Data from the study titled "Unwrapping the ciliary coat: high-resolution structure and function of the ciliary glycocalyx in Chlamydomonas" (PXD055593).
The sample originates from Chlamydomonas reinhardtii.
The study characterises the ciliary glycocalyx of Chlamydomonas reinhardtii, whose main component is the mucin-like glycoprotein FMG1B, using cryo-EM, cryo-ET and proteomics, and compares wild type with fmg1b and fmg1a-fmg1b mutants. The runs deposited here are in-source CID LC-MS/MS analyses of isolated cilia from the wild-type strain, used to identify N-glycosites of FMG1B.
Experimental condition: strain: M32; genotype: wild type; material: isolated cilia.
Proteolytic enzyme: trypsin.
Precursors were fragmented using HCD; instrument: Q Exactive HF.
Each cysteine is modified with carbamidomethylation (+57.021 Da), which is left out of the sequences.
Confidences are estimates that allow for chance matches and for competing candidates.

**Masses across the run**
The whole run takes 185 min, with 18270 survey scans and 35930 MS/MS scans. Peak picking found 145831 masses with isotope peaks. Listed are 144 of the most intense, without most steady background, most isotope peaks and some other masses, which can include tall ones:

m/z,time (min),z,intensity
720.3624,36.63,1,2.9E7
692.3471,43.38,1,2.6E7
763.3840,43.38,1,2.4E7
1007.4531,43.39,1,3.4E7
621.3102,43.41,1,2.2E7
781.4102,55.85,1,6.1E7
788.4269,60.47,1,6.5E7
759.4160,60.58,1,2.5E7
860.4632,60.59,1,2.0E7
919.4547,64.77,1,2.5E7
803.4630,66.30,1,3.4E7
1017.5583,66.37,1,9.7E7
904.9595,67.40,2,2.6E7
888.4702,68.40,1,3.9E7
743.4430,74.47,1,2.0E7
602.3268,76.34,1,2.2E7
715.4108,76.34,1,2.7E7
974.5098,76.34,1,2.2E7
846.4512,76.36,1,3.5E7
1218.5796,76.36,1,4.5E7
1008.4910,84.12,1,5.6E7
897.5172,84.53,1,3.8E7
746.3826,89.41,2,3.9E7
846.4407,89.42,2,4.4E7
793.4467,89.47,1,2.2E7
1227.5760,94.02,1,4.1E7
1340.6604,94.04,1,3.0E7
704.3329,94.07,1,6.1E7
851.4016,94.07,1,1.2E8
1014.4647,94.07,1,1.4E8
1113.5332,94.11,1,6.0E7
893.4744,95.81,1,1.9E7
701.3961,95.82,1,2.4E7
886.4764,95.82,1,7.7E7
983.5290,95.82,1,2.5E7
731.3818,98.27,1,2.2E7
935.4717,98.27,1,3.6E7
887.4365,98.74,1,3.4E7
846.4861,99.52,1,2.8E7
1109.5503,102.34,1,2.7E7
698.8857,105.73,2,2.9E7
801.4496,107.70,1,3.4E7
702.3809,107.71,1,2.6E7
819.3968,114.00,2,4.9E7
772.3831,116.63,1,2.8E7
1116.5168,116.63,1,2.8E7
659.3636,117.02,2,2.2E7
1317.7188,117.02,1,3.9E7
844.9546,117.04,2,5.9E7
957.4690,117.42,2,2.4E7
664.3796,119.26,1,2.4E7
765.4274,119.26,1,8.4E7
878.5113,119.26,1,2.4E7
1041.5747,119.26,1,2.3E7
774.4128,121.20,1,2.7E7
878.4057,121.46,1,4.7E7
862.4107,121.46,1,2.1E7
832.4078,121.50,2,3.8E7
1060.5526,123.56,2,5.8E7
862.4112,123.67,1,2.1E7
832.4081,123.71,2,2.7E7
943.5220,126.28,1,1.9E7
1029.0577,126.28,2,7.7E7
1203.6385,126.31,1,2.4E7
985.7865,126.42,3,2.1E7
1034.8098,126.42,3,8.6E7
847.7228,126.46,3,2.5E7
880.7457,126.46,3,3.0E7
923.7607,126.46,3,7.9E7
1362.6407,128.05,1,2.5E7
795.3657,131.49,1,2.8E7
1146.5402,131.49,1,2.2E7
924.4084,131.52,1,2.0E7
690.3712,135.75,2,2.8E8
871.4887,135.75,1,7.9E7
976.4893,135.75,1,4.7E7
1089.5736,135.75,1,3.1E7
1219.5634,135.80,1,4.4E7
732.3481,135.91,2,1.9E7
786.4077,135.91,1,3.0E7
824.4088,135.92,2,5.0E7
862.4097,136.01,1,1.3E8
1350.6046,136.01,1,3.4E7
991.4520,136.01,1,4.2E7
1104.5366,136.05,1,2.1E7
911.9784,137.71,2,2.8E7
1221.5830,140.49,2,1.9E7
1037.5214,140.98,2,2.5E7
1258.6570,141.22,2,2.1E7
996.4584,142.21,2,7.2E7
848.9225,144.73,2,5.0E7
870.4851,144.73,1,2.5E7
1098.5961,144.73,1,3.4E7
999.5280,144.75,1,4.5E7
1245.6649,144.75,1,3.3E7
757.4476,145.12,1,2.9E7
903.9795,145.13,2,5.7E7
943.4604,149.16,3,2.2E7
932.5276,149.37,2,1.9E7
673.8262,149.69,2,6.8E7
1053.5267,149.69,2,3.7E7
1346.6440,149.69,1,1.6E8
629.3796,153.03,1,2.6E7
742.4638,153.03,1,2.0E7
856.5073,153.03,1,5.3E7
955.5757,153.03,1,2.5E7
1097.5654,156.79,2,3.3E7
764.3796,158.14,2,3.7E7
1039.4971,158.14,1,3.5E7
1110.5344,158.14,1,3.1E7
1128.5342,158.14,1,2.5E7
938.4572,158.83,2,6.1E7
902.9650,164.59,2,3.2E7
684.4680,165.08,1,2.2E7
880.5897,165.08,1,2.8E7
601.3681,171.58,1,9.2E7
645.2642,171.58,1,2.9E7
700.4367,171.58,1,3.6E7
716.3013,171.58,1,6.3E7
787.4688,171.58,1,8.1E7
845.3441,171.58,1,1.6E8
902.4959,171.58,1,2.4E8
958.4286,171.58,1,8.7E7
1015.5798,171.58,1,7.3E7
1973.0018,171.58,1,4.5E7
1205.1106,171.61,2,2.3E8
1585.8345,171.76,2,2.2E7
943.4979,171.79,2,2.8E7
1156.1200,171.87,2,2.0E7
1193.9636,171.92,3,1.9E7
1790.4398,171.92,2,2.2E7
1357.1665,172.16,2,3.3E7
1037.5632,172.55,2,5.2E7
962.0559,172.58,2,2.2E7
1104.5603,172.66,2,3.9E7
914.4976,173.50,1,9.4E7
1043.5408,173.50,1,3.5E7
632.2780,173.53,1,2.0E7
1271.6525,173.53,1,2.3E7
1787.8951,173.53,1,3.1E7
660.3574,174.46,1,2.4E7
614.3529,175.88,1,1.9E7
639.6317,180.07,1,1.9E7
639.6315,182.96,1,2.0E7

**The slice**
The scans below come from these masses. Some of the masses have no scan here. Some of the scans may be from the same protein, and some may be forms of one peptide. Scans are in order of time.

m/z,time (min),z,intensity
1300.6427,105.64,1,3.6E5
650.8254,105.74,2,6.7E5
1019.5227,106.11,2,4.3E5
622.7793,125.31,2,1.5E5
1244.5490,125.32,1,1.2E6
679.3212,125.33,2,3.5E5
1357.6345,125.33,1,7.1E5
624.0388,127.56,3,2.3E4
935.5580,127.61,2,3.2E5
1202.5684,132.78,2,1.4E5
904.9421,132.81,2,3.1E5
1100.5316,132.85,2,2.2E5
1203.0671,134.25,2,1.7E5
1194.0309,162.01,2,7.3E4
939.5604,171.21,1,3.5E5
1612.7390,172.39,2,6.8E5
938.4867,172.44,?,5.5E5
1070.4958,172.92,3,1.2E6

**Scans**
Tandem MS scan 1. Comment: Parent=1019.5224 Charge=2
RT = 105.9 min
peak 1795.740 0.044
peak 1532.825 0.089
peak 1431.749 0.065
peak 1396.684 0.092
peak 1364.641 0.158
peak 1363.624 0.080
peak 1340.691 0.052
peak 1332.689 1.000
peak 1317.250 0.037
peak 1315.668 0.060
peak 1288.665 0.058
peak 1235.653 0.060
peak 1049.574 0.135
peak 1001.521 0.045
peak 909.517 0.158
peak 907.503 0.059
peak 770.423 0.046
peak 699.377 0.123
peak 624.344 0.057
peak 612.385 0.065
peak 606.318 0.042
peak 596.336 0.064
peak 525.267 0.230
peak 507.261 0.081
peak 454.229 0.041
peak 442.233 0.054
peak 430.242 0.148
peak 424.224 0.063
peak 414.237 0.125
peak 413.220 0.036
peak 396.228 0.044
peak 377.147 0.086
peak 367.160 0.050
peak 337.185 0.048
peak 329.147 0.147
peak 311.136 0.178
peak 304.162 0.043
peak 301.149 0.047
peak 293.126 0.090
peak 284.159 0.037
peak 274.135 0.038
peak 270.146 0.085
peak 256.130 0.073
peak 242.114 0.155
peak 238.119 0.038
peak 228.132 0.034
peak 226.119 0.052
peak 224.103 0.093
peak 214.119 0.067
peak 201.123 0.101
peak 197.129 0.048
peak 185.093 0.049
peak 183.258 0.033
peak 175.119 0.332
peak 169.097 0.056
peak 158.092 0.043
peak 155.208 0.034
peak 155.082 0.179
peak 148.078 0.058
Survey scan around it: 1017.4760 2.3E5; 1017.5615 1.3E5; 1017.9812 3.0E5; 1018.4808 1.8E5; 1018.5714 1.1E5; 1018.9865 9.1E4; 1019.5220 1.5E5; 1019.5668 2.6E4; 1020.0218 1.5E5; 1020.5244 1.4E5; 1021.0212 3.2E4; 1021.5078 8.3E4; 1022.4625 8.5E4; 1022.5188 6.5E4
Proposed peptide: PGSSLTVPGEGM(+15.99)PLPATPSAR
Match confidence: very likely
Source protein: Uncharacterized protein (CHLRE_12g511050v5, A8IKR9)
Peak annotations:
b2: 155.082
y1-NH3: 158.092
y1: 175.119
a3: 214.119
b3-H2O: 224.103
int PSA-H2O: 238.119
b3: 242.114
int PSA: 256.130
int PAT: 270.146
b4-H2O: 311.136
b4: 329.147
y4-NH3: 413.220
a5: 414.237
b5-H2O: 424.224
y4: 430.242
b5: 442.233
int PATPS: 454.229
b6-H2O: 525.267
b7-H2O: 624.344
y7: 699.377
y9: 909.517
y11-CH4SO: 1049.574
y14-CH4SO: 1332.689
y14: 1396.684

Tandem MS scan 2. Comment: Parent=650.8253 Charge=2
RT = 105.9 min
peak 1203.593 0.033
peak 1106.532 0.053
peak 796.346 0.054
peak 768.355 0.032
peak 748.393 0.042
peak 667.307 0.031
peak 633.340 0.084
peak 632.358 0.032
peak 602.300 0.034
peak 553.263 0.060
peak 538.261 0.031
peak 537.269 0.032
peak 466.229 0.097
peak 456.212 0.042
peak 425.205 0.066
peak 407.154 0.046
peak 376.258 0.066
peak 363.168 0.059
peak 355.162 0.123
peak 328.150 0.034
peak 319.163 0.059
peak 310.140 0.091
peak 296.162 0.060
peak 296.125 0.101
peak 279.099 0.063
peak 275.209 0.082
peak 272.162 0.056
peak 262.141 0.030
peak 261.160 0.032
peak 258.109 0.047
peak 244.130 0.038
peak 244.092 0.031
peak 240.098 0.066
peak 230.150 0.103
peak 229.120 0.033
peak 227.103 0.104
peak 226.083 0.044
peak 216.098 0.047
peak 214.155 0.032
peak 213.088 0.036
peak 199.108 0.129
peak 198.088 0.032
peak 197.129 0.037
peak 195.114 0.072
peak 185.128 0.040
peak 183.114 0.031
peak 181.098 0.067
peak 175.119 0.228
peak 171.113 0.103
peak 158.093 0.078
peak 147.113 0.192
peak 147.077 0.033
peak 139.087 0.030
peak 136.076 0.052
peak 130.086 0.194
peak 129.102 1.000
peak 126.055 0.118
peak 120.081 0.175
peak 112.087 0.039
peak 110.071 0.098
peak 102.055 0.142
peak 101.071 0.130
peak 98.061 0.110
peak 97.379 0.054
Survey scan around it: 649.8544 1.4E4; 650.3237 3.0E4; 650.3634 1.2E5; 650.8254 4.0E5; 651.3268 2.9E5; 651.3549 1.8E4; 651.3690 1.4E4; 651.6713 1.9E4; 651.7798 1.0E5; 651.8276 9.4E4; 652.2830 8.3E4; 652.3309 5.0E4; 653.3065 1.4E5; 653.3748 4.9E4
Proposed peptide: PPTEQNEETKK
Match confidence: near certain
Source protein: Uncharacterized protein (CHLRE_12g511050v5, A8IKR9)
Peak annotations:
immonium Q: 101.071
immonium E: 102.055
y1-H2O: 129.102
y1-NH3: 130.086
y1: 147.113
b2: 195.114
y2: 275.209
b3: 296.162
y3: 376.258
b4: 425.205
b5: 553.263
y10++: 602.300
b6: 667.307
y6: 748.393
a7: 768.355
b7: 796.346
y9: 1106.532
y10: 1203.593

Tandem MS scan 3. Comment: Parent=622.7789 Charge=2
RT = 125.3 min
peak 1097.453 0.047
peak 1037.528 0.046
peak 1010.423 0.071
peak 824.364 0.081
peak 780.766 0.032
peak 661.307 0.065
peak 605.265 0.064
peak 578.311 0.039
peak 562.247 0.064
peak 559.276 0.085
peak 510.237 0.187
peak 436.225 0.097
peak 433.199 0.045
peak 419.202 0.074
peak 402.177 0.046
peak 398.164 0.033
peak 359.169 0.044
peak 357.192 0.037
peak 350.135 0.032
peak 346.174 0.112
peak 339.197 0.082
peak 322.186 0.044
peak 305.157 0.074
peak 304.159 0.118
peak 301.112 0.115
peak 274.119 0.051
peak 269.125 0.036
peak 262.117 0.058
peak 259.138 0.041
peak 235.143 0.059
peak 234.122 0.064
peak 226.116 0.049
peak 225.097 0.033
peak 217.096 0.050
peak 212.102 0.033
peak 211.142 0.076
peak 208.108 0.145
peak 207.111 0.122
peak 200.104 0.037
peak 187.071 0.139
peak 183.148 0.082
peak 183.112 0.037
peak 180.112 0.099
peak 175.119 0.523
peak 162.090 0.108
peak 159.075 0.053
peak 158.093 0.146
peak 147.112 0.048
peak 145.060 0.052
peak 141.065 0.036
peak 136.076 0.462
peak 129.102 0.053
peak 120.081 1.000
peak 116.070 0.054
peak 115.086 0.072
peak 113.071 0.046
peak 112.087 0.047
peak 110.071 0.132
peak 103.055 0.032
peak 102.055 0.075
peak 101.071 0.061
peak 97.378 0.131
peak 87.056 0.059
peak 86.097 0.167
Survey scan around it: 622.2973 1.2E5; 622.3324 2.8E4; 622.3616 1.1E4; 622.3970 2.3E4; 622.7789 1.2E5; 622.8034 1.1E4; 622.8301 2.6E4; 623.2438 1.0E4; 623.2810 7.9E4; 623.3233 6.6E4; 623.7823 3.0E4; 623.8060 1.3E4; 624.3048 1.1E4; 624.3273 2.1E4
Proposed peptide: FSGEYVEEER
Match confidence: near certain
Source protein: Uncharacterized protein (CHLRE_12g511050v5, A8IKR9)
Peak annotations:
immonium E: 102.055
immonium R-NH3: 112.087
immonium F: 120.081
immonium Y: 136.076
int SG: 145.060
y1-NH3: 158.093
y1: 175.119
a2: 207.111
b2-H2O: 217.096
b3-H2O: 274.119
y2: 304.159
y3: 433.199
y4: 562.247
y5: 661.307
y6: 824.364
y8: 1010.423
y9: 1097.453

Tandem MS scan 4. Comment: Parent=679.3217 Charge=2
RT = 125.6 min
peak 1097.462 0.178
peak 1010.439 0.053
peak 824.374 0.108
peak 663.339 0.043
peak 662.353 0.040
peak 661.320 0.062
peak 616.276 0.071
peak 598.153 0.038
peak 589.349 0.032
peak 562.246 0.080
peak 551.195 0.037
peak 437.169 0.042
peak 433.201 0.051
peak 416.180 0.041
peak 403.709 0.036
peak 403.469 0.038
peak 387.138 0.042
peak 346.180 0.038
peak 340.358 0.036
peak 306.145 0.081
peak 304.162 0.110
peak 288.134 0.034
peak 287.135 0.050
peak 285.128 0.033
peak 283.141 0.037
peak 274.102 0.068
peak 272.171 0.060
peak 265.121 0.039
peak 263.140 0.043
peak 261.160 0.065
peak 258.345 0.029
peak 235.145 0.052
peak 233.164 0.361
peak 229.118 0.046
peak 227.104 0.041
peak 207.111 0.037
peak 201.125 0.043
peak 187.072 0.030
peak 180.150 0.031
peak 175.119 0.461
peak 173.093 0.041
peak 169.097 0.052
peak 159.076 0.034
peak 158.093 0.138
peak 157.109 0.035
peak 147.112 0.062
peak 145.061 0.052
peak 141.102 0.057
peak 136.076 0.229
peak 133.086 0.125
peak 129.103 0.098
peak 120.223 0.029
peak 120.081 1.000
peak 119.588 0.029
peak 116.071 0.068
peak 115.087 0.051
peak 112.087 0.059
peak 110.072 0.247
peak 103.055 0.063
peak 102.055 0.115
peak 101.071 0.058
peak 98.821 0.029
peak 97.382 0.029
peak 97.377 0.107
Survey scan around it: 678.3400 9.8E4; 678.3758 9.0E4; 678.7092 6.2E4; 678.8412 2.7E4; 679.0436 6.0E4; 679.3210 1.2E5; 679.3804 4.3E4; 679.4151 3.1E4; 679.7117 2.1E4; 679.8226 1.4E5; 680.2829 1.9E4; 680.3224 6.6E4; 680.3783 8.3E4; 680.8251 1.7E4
Relative to scan 3, the neutral mass is about 113.09 Da heavier. The two peak together, so the shorter may have broken off the longer in the ion source. Shared peaks include that scan's y1, y2, y3, y4, y5, y6, y8 and y9.
Proposed peptide: LFSGEYVEEER
Match confidence: near certain
Source protein: Uncharacterized protein (CHLRE_12g511050v5, A8IKR9)
Peak annotations:
immonium E: 102.055
immonium R-NH3: 112.087
immonium F: 120.081
immonium Y: 136.076
int SG: 145.061
y1-H2O: 157.109
y1-NH3: 158.093
int GE-CO: 159.076
y1: 175.119
int GE: 187.072
int VE-CO: 201.125
int VE: 229.118
a2: 233.164
int YV-CO: 235.145
b2: 261.160
int YV: 263.140
int SGE: 274.102
y2-NH3: 287.135
y2: 304.162
y3-NH3: 416.180
y3: 433.201
int SGEY: 437.169
y4: 562.246
y5: 661.320
y6: 824.374
y8: 1010.439
y9: 1097.462

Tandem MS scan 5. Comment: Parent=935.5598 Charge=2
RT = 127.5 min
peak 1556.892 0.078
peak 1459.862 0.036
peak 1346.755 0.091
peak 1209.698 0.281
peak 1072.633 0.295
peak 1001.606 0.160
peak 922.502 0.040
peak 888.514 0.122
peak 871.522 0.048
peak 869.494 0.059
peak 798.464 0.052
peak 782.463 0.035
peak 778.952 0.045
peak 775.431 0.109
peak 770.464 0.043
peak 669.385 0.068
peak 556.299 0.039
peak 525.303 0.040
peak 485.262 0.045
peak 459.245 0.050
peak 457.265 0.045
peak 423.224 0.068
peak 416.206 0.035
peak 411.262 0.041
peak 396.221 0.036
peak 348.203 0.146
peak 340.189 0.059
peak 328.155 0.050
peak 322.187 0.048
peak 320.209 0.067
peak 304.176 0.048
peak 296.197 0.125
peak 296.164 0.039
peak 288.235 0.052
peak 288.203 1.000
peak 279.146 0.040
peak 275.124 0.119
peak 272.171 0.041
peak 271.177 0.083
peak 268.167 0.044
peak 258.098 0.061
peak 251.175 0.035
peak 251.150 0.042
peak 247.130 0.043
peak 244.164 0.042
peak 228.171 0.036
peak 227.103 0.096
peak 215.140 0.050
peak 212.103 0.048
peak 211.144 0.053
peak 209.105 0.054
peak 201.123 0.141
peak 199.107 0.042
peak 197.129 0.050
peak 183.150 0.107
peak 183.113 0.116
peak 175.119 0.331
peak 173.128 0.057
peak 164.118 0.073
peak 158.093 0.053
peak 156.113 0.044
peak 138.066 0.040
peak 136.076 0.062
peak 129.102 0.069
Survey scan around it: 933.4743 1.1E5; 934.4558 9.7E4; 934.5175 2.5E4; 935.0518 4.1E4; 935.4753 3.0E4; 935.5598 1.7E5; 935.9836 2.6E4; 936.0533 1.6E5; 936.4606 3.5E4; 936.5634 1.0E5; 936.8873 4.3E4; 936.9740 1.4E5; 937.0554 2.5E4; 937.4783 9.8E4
Proposed peptide: VTLPLHHALIGTTLDIR
Match confidence: near certain
Source protein: Uncharacterized protein (CHLRE_12g511050v5, A8IKR9)
Peak annotations:
y1-NH3: 158.093
a2: 173.128
y1: 175.119
b2-H2O: 183.113
int LP-CO: 183.150
int TL-H2O: 197.129
b2: 201.123
int HA: 209.105
int LP: 211.144
int TL: 215.140
int HH-CO: 247.130
int LH: 251.150
y2-NH3: 271.177
int HH: 275.124
y2: 288.203
b3-H2O: 296.197
int HAL: 322.187
int PLH: 348.203
b4: 411.262
int LHHA: 459.245
int PLHH: 485.262
int PLHHA: 556.299
int PLHHAL: 669.385
a7: 770.464
y7: 775.431
y14++: 778.952
b7: 798.464
b8: 869.494
y8: 888.514
y9: 1001.606
y10: 1072.633
y11: 1209.698
y12: 1346.755
y14: 1556.892

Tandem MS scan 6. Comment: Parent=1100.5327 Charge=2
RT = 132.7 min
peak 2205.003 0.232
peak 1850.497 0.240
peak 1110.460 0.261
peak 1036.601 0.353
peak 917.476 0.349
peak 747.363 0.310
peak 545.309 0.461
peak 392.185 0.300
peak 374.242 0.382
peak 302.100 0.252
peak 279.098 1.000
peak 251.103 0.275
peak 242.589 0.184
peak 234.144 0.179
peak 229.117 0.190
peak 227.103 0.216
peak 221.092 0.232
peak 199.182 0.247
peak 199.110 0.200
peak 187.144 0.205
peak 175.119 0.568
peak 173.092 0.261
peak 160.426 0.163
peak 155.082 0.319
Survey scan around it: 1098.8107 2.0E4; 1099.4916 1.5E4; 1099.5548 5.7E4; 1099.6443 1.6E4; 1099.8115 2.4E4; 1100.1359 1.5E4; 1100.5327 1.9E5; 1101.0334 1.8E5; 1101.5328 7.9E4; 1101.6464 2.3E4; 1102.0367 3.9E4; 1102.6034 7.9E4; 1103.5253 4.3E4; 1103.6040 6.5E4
Proposed peptide: YDLYGEDALKDGISDGNGGLK
Match confidence: very likely
Source protein: Uncharacterized protein (CHLRE_12g511050v5, A8IKR9)
Peak annotations:
int YG: 221.092
a2: 251.103
b2: 279.098
int GED: 302.100
y4: 374.242
b3: 392.185
y6: 545.309
y8: 747.363
y10: 917.476

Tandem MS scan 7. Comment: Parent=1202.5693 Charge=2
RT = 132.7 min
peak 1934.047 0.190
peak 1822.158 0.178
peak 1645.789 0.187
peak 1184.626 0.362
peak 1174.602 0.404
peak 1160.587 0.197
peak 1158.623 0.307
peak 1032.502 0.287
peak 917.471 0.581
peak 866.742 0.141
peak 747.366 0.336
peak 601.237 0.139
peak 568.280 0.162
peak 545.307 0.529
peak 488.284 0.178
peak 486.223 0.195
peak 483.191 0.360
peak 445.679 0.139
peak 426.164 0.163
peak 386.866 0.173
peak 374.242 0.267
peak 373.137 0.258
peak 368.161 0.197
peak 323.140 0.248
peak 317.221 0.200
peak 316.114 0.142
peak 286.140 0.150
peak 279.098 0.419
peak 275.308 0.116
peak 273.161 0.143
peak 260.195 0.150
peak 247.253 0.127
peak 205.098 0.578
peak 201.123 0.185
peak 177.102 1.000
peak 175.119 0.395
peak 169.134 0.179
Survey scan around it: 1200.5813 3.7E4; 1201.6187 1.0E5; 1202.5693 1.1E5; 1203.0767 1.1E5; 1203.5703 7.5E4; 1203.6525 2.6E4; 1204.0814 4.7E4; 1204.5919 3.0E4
Compared with scan 6, the neutral mass is about 204.07 Da heavier. Recurring here: that scan's y4, y6, y8 and y10.
Proposed peptide: GFYDLYGEDALKDGISDGNGGLK
Match confidence: near certain
Source protein: Uncharacterized protein (CHLRE_12g511050v5, A8IKR9)
Peak annotations:
a2: 177.102
int IS: 201.123
b2: 205.098
y2: 260.195
int YD: 279.098
int DGI: 286.140
int EDA: 316.114
y3: 317.221
b3: 368.161
int GEDA: 373.137
y4: 374.242
int FYD: 426.164
b4: 483.191
y5: 488.284
y6: 545.307
y8: 747.366
y10: 917.471
y11: 1032.502
y12: 1160.587
y17: 1645.789

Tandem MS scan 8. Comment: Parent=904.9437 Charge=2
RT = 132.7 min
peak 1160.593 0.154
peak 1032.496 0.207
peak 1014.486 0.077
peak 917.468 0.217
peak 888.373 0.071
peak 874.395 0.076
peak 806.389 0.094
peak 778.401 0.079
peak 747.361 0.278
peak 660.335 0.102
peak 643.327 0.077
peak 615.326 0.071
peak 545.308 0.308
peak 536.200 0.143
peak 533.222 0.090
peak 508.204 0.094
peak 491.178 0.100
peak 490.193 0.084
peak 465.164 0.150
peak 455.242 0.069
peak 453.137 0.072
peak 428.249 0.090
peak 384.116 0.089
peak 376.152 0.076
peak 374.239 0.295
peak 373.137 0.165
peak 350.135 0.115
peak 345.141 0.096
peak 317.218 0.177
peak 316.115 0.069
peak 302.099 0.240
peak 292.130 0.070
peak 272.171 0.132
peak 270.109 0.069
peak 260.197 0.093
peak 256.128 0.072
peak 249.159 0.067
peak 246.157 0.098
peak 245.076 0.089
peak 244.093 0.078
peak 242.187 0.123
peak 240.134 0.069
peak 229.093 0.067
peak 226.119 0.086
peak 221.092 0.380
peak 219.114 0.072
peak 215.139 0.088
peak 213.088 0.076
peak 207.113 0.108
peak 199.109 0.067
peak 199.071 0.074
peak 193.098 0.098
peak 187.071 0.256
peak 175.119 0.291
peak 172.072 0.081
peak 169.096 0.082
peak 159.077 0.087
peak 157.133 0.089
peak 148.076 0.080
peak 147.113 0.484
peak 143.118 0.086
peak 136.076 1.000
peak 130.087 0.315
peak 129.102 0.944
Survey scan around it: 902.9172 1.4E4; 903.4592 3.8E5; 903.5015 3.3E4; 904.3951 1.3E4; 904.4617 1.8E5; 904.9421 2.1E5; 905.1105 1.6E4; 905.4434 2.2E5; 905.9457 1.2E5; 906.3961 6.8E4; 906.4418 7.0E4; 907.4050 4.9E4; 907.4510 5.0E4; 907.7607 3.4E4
Relative to scan 6, the neutral mass is about 391.18 Da lighter. Shared peaks include that scan's y4, y6, y8 and y10.
Proposed peptide: YGEDALKDGISDGNGGLK
Match confidence: near certain
Source protein: Uncharacterized protein (CHLRE_12g511050v5, A8IKR9)
Peak annotations:
y1-H2O: 129.102
y1-NH3: 130.087
immonium Y: 136.076
y1: 147.113
int GE-CO: 159.077
int GN: 172.072
int GE: 187.071
a2: 193.098
b2: 221.092
int GNG: 229.093
y2-H2O: 242.187
int ED: 245.076
y2: 260.197
int GED: 302.099
int EDA: 316.115
y3: 317.218
b3: 350.135
int GEDA: 373.137
y4: 374.239
int DALK: 428.249
b4: 465.164
a5: 508.204
b5: 536.200
y6: 545.308
y7: 660.335
y8: 747.361
b8-H2O: 874.395
y10: 917.468
y11-H2O: 1014.486
y11: 1032.496
y12: 1160.593

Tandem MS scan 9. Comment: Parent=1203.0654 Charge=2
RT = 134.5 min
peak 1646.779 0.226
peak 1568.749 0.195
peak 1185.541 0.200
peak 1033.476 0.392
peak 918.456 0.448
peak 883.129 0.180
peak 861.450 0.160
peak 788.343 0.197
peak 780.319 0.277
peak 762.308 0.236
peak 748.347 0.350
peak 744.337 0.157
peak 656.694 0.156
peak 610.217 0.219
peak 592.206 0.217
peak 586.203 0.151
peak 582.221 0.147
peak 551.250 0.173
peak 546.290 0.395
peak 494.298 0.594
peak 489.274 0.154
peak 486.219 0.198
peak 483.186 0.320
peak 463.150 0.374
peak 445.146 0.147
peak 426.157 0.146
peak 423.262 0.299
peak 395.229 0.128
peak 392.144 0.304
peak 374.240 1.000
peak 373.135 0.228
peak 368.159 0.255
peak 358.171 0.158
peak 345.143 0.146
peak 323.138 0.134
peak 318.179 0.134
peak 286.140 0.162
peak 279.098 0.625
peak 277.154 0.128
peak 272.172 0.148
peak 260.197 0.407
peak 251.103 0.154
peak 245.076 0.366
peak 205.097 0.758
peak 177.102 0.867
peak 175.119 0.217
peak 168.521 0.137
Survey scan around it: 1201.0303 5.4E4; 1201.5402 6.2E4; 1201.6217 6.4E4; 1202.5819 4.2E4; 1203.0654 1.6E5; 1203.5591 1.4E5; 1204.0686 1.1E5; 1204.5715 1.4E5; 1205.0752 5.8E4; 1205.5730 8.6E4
Against scan 7, the neutral mass is about 0.99 Da heavier. Shared peaks include that scan's b2, b3, b4, y2 and y4. Shifted by that mass: that scan's y5 to 489.274, y6 to 546.290, y8 to 748.347, y10 to 918.456, y11 to 1033.476.
Proposed peptide: GFYDLYGEDALKDGISDGN(+0.98)GGLK
Match confidence: near certain
Source protein: Uncharacterized protein (CHLRE_12g511050v5, A8IKR9)
Peak annotations:
a2: 177.102
b2: 205.097
int ED: 245.076
int YD-CO: 251.103
y2: 260.197
int LY: 277.154
int YD: 279.098
int DGI: 286.140
b3: 368.159
int GEDA: 373.135
y4: 374.240
b4: 483.186
y5: 489.274
y6: 546.290
b13++: 744.337
y8: 748.347
y10: 918.456
y11: 1033.476
y17: 1646.779

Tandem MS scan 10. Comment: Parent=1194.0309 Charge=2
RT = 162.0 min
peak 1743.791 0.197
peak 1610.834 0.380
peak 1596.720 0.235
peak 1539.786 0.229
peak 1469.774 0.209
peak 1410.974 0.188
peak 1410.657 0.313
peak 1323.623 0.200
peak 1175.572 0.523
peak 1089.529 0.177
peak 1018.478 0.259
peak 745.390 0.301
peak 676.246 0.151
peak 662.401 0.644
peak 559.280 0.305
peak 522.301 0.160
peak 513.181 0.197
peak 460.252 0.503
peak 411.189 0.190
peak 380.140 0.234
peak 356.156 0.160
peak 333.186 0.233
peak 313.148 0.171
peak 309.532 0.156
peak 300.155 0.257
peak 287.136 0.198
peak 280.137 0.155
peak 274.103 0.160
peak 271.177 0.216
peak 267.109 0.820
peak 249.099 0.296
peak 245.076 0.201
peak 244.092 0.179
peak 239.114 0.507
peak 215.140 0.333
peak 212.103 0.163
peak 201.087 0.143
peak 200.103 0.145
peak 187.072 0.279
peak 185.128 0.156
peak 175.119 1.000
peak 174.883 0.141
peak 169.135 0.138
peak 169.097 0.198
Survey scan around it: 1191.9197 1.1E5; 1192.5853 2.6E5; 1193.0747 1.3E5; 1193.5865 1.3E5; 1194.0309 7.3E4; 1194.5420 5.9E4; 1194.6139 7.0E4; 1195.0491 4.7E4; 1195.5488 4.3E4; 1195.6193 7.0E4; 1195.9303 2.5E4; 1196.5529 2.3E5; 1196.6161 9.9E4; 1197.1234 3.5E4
Proposed peptide: DALTGDAFWSSFATGDVSPEASR
Match confidence: very likely
Source protein: Protein kinase domain-containing protein (CHLRE_17g739250v5, A0A2K3CRL8)
Peak annotations:
y1: 175.119
b2: 187.072
int GDA: 244.092
int TGD: 274.103
b3: 300.155
y3: 333.186
y5: 559.280
y7: 745.390
y10: 1018.478
y11: 1089.529
y13: 1323.623
y14: 1410.657
y15: 1596.720
y16: 1743.791

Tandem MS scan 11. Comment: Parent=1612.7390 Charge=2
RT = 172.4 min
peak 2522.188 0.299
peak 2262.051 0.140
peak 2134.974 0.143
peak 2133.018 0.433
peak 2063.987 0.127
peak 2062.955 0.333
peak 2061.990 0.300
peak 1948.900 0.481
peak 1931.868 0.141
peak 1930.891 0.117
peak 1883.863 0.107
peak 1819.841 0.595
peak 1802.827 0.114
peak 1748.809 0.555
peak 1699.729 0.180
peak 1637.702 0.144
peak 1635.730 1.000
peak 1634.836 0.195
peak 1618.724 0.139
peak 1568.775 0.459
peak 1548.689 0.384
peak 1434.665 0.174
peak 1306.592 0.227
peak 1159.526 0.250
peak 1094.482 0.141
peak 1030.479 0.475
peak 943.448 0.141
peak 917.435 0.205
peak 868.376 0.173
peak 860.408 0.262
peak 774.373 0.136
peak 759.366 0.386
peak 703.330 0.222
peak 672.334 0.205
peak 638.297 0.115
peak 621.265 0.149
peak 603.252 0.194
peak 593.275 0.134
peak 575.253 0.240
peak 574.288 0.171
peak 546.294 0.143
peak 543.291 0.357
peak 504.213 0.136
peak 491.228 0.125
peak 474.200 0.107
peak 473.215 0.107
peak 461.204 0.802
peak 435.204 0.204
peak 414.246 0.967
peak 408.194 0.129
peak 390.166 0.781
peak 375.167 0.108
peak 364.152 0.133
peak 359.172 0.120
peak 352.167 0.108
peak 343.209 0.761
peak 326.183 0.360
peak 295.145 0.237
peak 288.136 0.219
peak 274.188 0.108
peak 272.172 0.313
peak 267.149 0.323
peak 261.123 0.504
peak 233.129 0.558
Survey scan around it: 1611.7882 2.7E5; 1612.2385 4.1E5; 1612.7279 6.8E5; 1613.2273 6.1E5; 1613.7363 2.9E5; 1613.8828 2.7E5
Proposed peptide: FFGTANPYEALEALSNQFESM(+15.99)TSEEAPAR with an M+1 precursor
Match confidence: very likely
Source protein: Uncharacterized protein (CHLRE_12g511050v5, A8IKR9)
Peak annotations:
a2: 267.149
b2: 295.145
y3-NH3: 326.183
y3: 343.209
b3: 352.167
int YEA: 364.152
int NPY: 375.167
int PYE: 390.166
y4: 414.246
b4-H2O: 435.204
int PYEA: 461.204
int NPYE: 504.213
y5: 543.291
int PYEAL: 574.288
b6-NH3: 621.265
b6: 638.297
y6: 672.334
int PYEALE: 703.330
y7: 759.366
y8: 860.408
y9-CH4SO: 943.448
y10-CH4SO: 1030.479
y10: 1094.482
y11-CH4SO: 1159.526
y12-CH4SO: 1306.592
y14-CH4SO: 1548.689
y15-CH4SO: 1635.730
y15: 1699.729
y16-CH4SO: 1748.809
y17-CH4SO: 1819.841
y17: 1883.863
y18-CH4SO: 1948.900
y19-CH4SO: 2061.990
y20-CH4SO: 2133.018
y21-CH4SO: 2262.051
y23-CH4SO: 2522.188

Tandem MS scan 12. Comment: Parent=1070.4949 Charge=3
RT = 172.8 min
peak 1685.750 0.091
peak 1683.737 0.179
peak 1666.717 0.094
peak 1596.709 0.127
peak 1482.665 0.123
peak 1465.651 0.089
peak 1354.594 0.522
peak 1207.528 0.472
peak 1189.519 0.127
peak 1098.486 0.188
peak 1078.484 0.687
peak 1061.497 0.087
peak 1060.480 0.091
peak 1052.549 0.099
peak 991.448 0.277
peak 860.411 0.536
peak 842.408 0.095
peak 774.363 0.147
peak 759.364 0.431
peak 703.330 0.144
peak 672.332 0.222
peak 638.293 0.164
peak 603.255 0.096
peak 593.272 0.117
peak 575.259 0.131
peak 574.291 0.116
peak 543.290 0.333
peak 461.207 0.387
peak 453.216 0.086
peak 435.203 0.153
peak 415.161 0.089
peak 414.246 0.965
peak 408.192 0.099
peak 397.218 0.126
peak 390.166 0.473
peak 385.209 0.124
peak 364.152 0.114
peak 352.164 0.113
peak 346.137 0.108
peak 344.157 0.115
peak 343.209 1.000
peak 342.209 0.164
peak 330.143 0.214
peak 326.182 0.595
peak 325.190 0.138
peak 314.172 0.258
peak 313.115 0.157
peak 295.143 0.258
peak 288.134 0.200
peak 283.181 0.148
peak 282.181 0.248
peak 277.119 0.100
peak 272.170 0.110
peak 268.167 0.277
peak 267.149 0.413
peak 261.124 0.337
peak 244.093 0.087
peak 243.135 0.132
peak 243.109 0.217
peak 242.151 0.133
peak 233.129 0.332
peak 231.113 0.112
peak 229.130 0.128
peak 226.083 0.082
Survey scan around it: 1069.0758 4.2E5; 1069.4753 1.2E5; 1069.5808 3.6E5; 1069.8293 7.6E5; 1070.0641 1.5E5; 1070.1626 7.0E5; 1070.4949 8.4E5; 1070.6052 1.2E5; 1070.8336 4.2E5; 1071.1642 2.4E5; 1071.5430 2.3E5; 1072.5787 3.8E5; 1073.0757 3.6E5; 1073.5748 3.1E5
Proposed peptide: FFGTANPYEALEALSNQFESMTSEEAPAR with an M+2 precursor
Match confidence: near certain
Source protein: Uncharacterized protein (CHLRE_12g511050v5, A8IKR9)
Peak annotations:
y2-NH3: 229.130
int PY-CO: 233.129
int NQ: 243.109
int LE: 243.135
int PY: 261.124
a2: 267.149
int FE: 277.119
b2: 295.143
int EAL: 314.172
y3-NH3: 326.182
int SNQ: 330.143
y3: 343.209
int GTAN: 344.157
int YEA-H2O: 346.137
b3: 352.164
int YEA: 364.152
int ALEA: 385.209
int PYE: 390.166
y4-NH3: 397.218
y4: 414.246
b4-H2O: 435.203
b4: 453.216
int PYEA: 461.207
y5: 543.290
int PYEAL: 574.291
b6: 638.293
y6: 672.332
int PYEALE: 703.330
y7: 759.364
y8-H2O: 842.408
y8: 860.411
y9: 991.448
y10-H2O: 1060.480
y10: 1078.484
b10: 1098.486
y11-H2O: 1189.519
y11: 1207.528
y12: 1354.594
y13: 1482.665
y14: 1596.709
y15-NH3: 1666.717
y15: 1683.737

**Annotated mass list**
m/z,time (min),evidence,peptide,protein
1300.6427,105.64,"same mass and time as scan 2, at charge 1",PPTEQNEETKK,Uncharacterized protein (A8IKR9)
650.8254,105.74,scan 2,PPTEQNEETKK,Uncharacterized protein (A8IKR9)
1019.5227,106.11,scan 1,PGSSLTVPGEGM(+15.99)PLPATPSAR,Uncharacterized protein (A8IKR9)
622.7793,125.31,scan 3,FSGEYVEEER,Uncharacterized protein (A8IKR9)
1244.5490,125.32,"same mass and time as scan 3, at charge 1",FSGEYVEEER,Uncharacterized protein (A8IKR9)
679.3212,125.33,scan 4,LFSGEYVEEER,Uncharacterized protein (A8IKR9)
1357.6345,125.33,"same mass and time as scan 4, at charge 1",LFSGEYVEEER,Uncharacterized protein (A8IKR9)
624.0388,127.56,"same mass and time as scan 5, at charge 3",VTLPLHHALIGTTLDIR,Uncharacterized protein (A8IKR9)
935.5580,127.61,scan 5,VTLPLHHALIGTTLDIR,Uncharacterized protein (A8IKR9)
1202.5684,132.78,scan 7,GFYDLYGEDALKDGISDGNGGLK,Uncharacterized protein (A8IKR9)
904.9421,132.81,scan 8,YGEDALKDGISDGNGGLK,Uncharacterized protein (A8IKR9)
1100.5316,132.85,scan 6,YDLYGEDALKDGISDGNGGLK,Uncharacterized protein (A8IKR9)
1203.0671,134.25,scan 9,GFYDLYGEDALKDGISDGN(+0.98)GGLK,Uncharacterized protein (A8IKR9)
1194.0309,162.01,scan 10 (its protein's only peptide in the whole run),DALTGDAFWSSFATGDVSPEASR,Protein kinase domain-containing protein (A0A2K3CRL8) (rests on one peptide)
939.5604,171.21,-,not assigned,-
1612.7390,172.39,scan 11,FFGTANPYEALEALSNQFESM(+15.99)TSEEAPAR with an M+1 precursor,Uncharacterized protein (A8IKR9)
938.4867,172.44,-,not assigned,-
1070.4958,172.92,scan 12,FFGTANPYEALEALSNQFESMTSEEAPAR with an M+2 precursor,Uncharacterized protein (A8IKR9)

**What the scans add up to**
- Scans 1, 2, 3, 4, 5, 6, 7, 8, 9, 11 and 12: 9 peptides of Uncharacterized protein (CHLRE_12g511050v5, A8IKR9). These scans cover residues 64-86, 105-133, 164-174, 230-246, 263-283 and 314-324 of its 346 residues.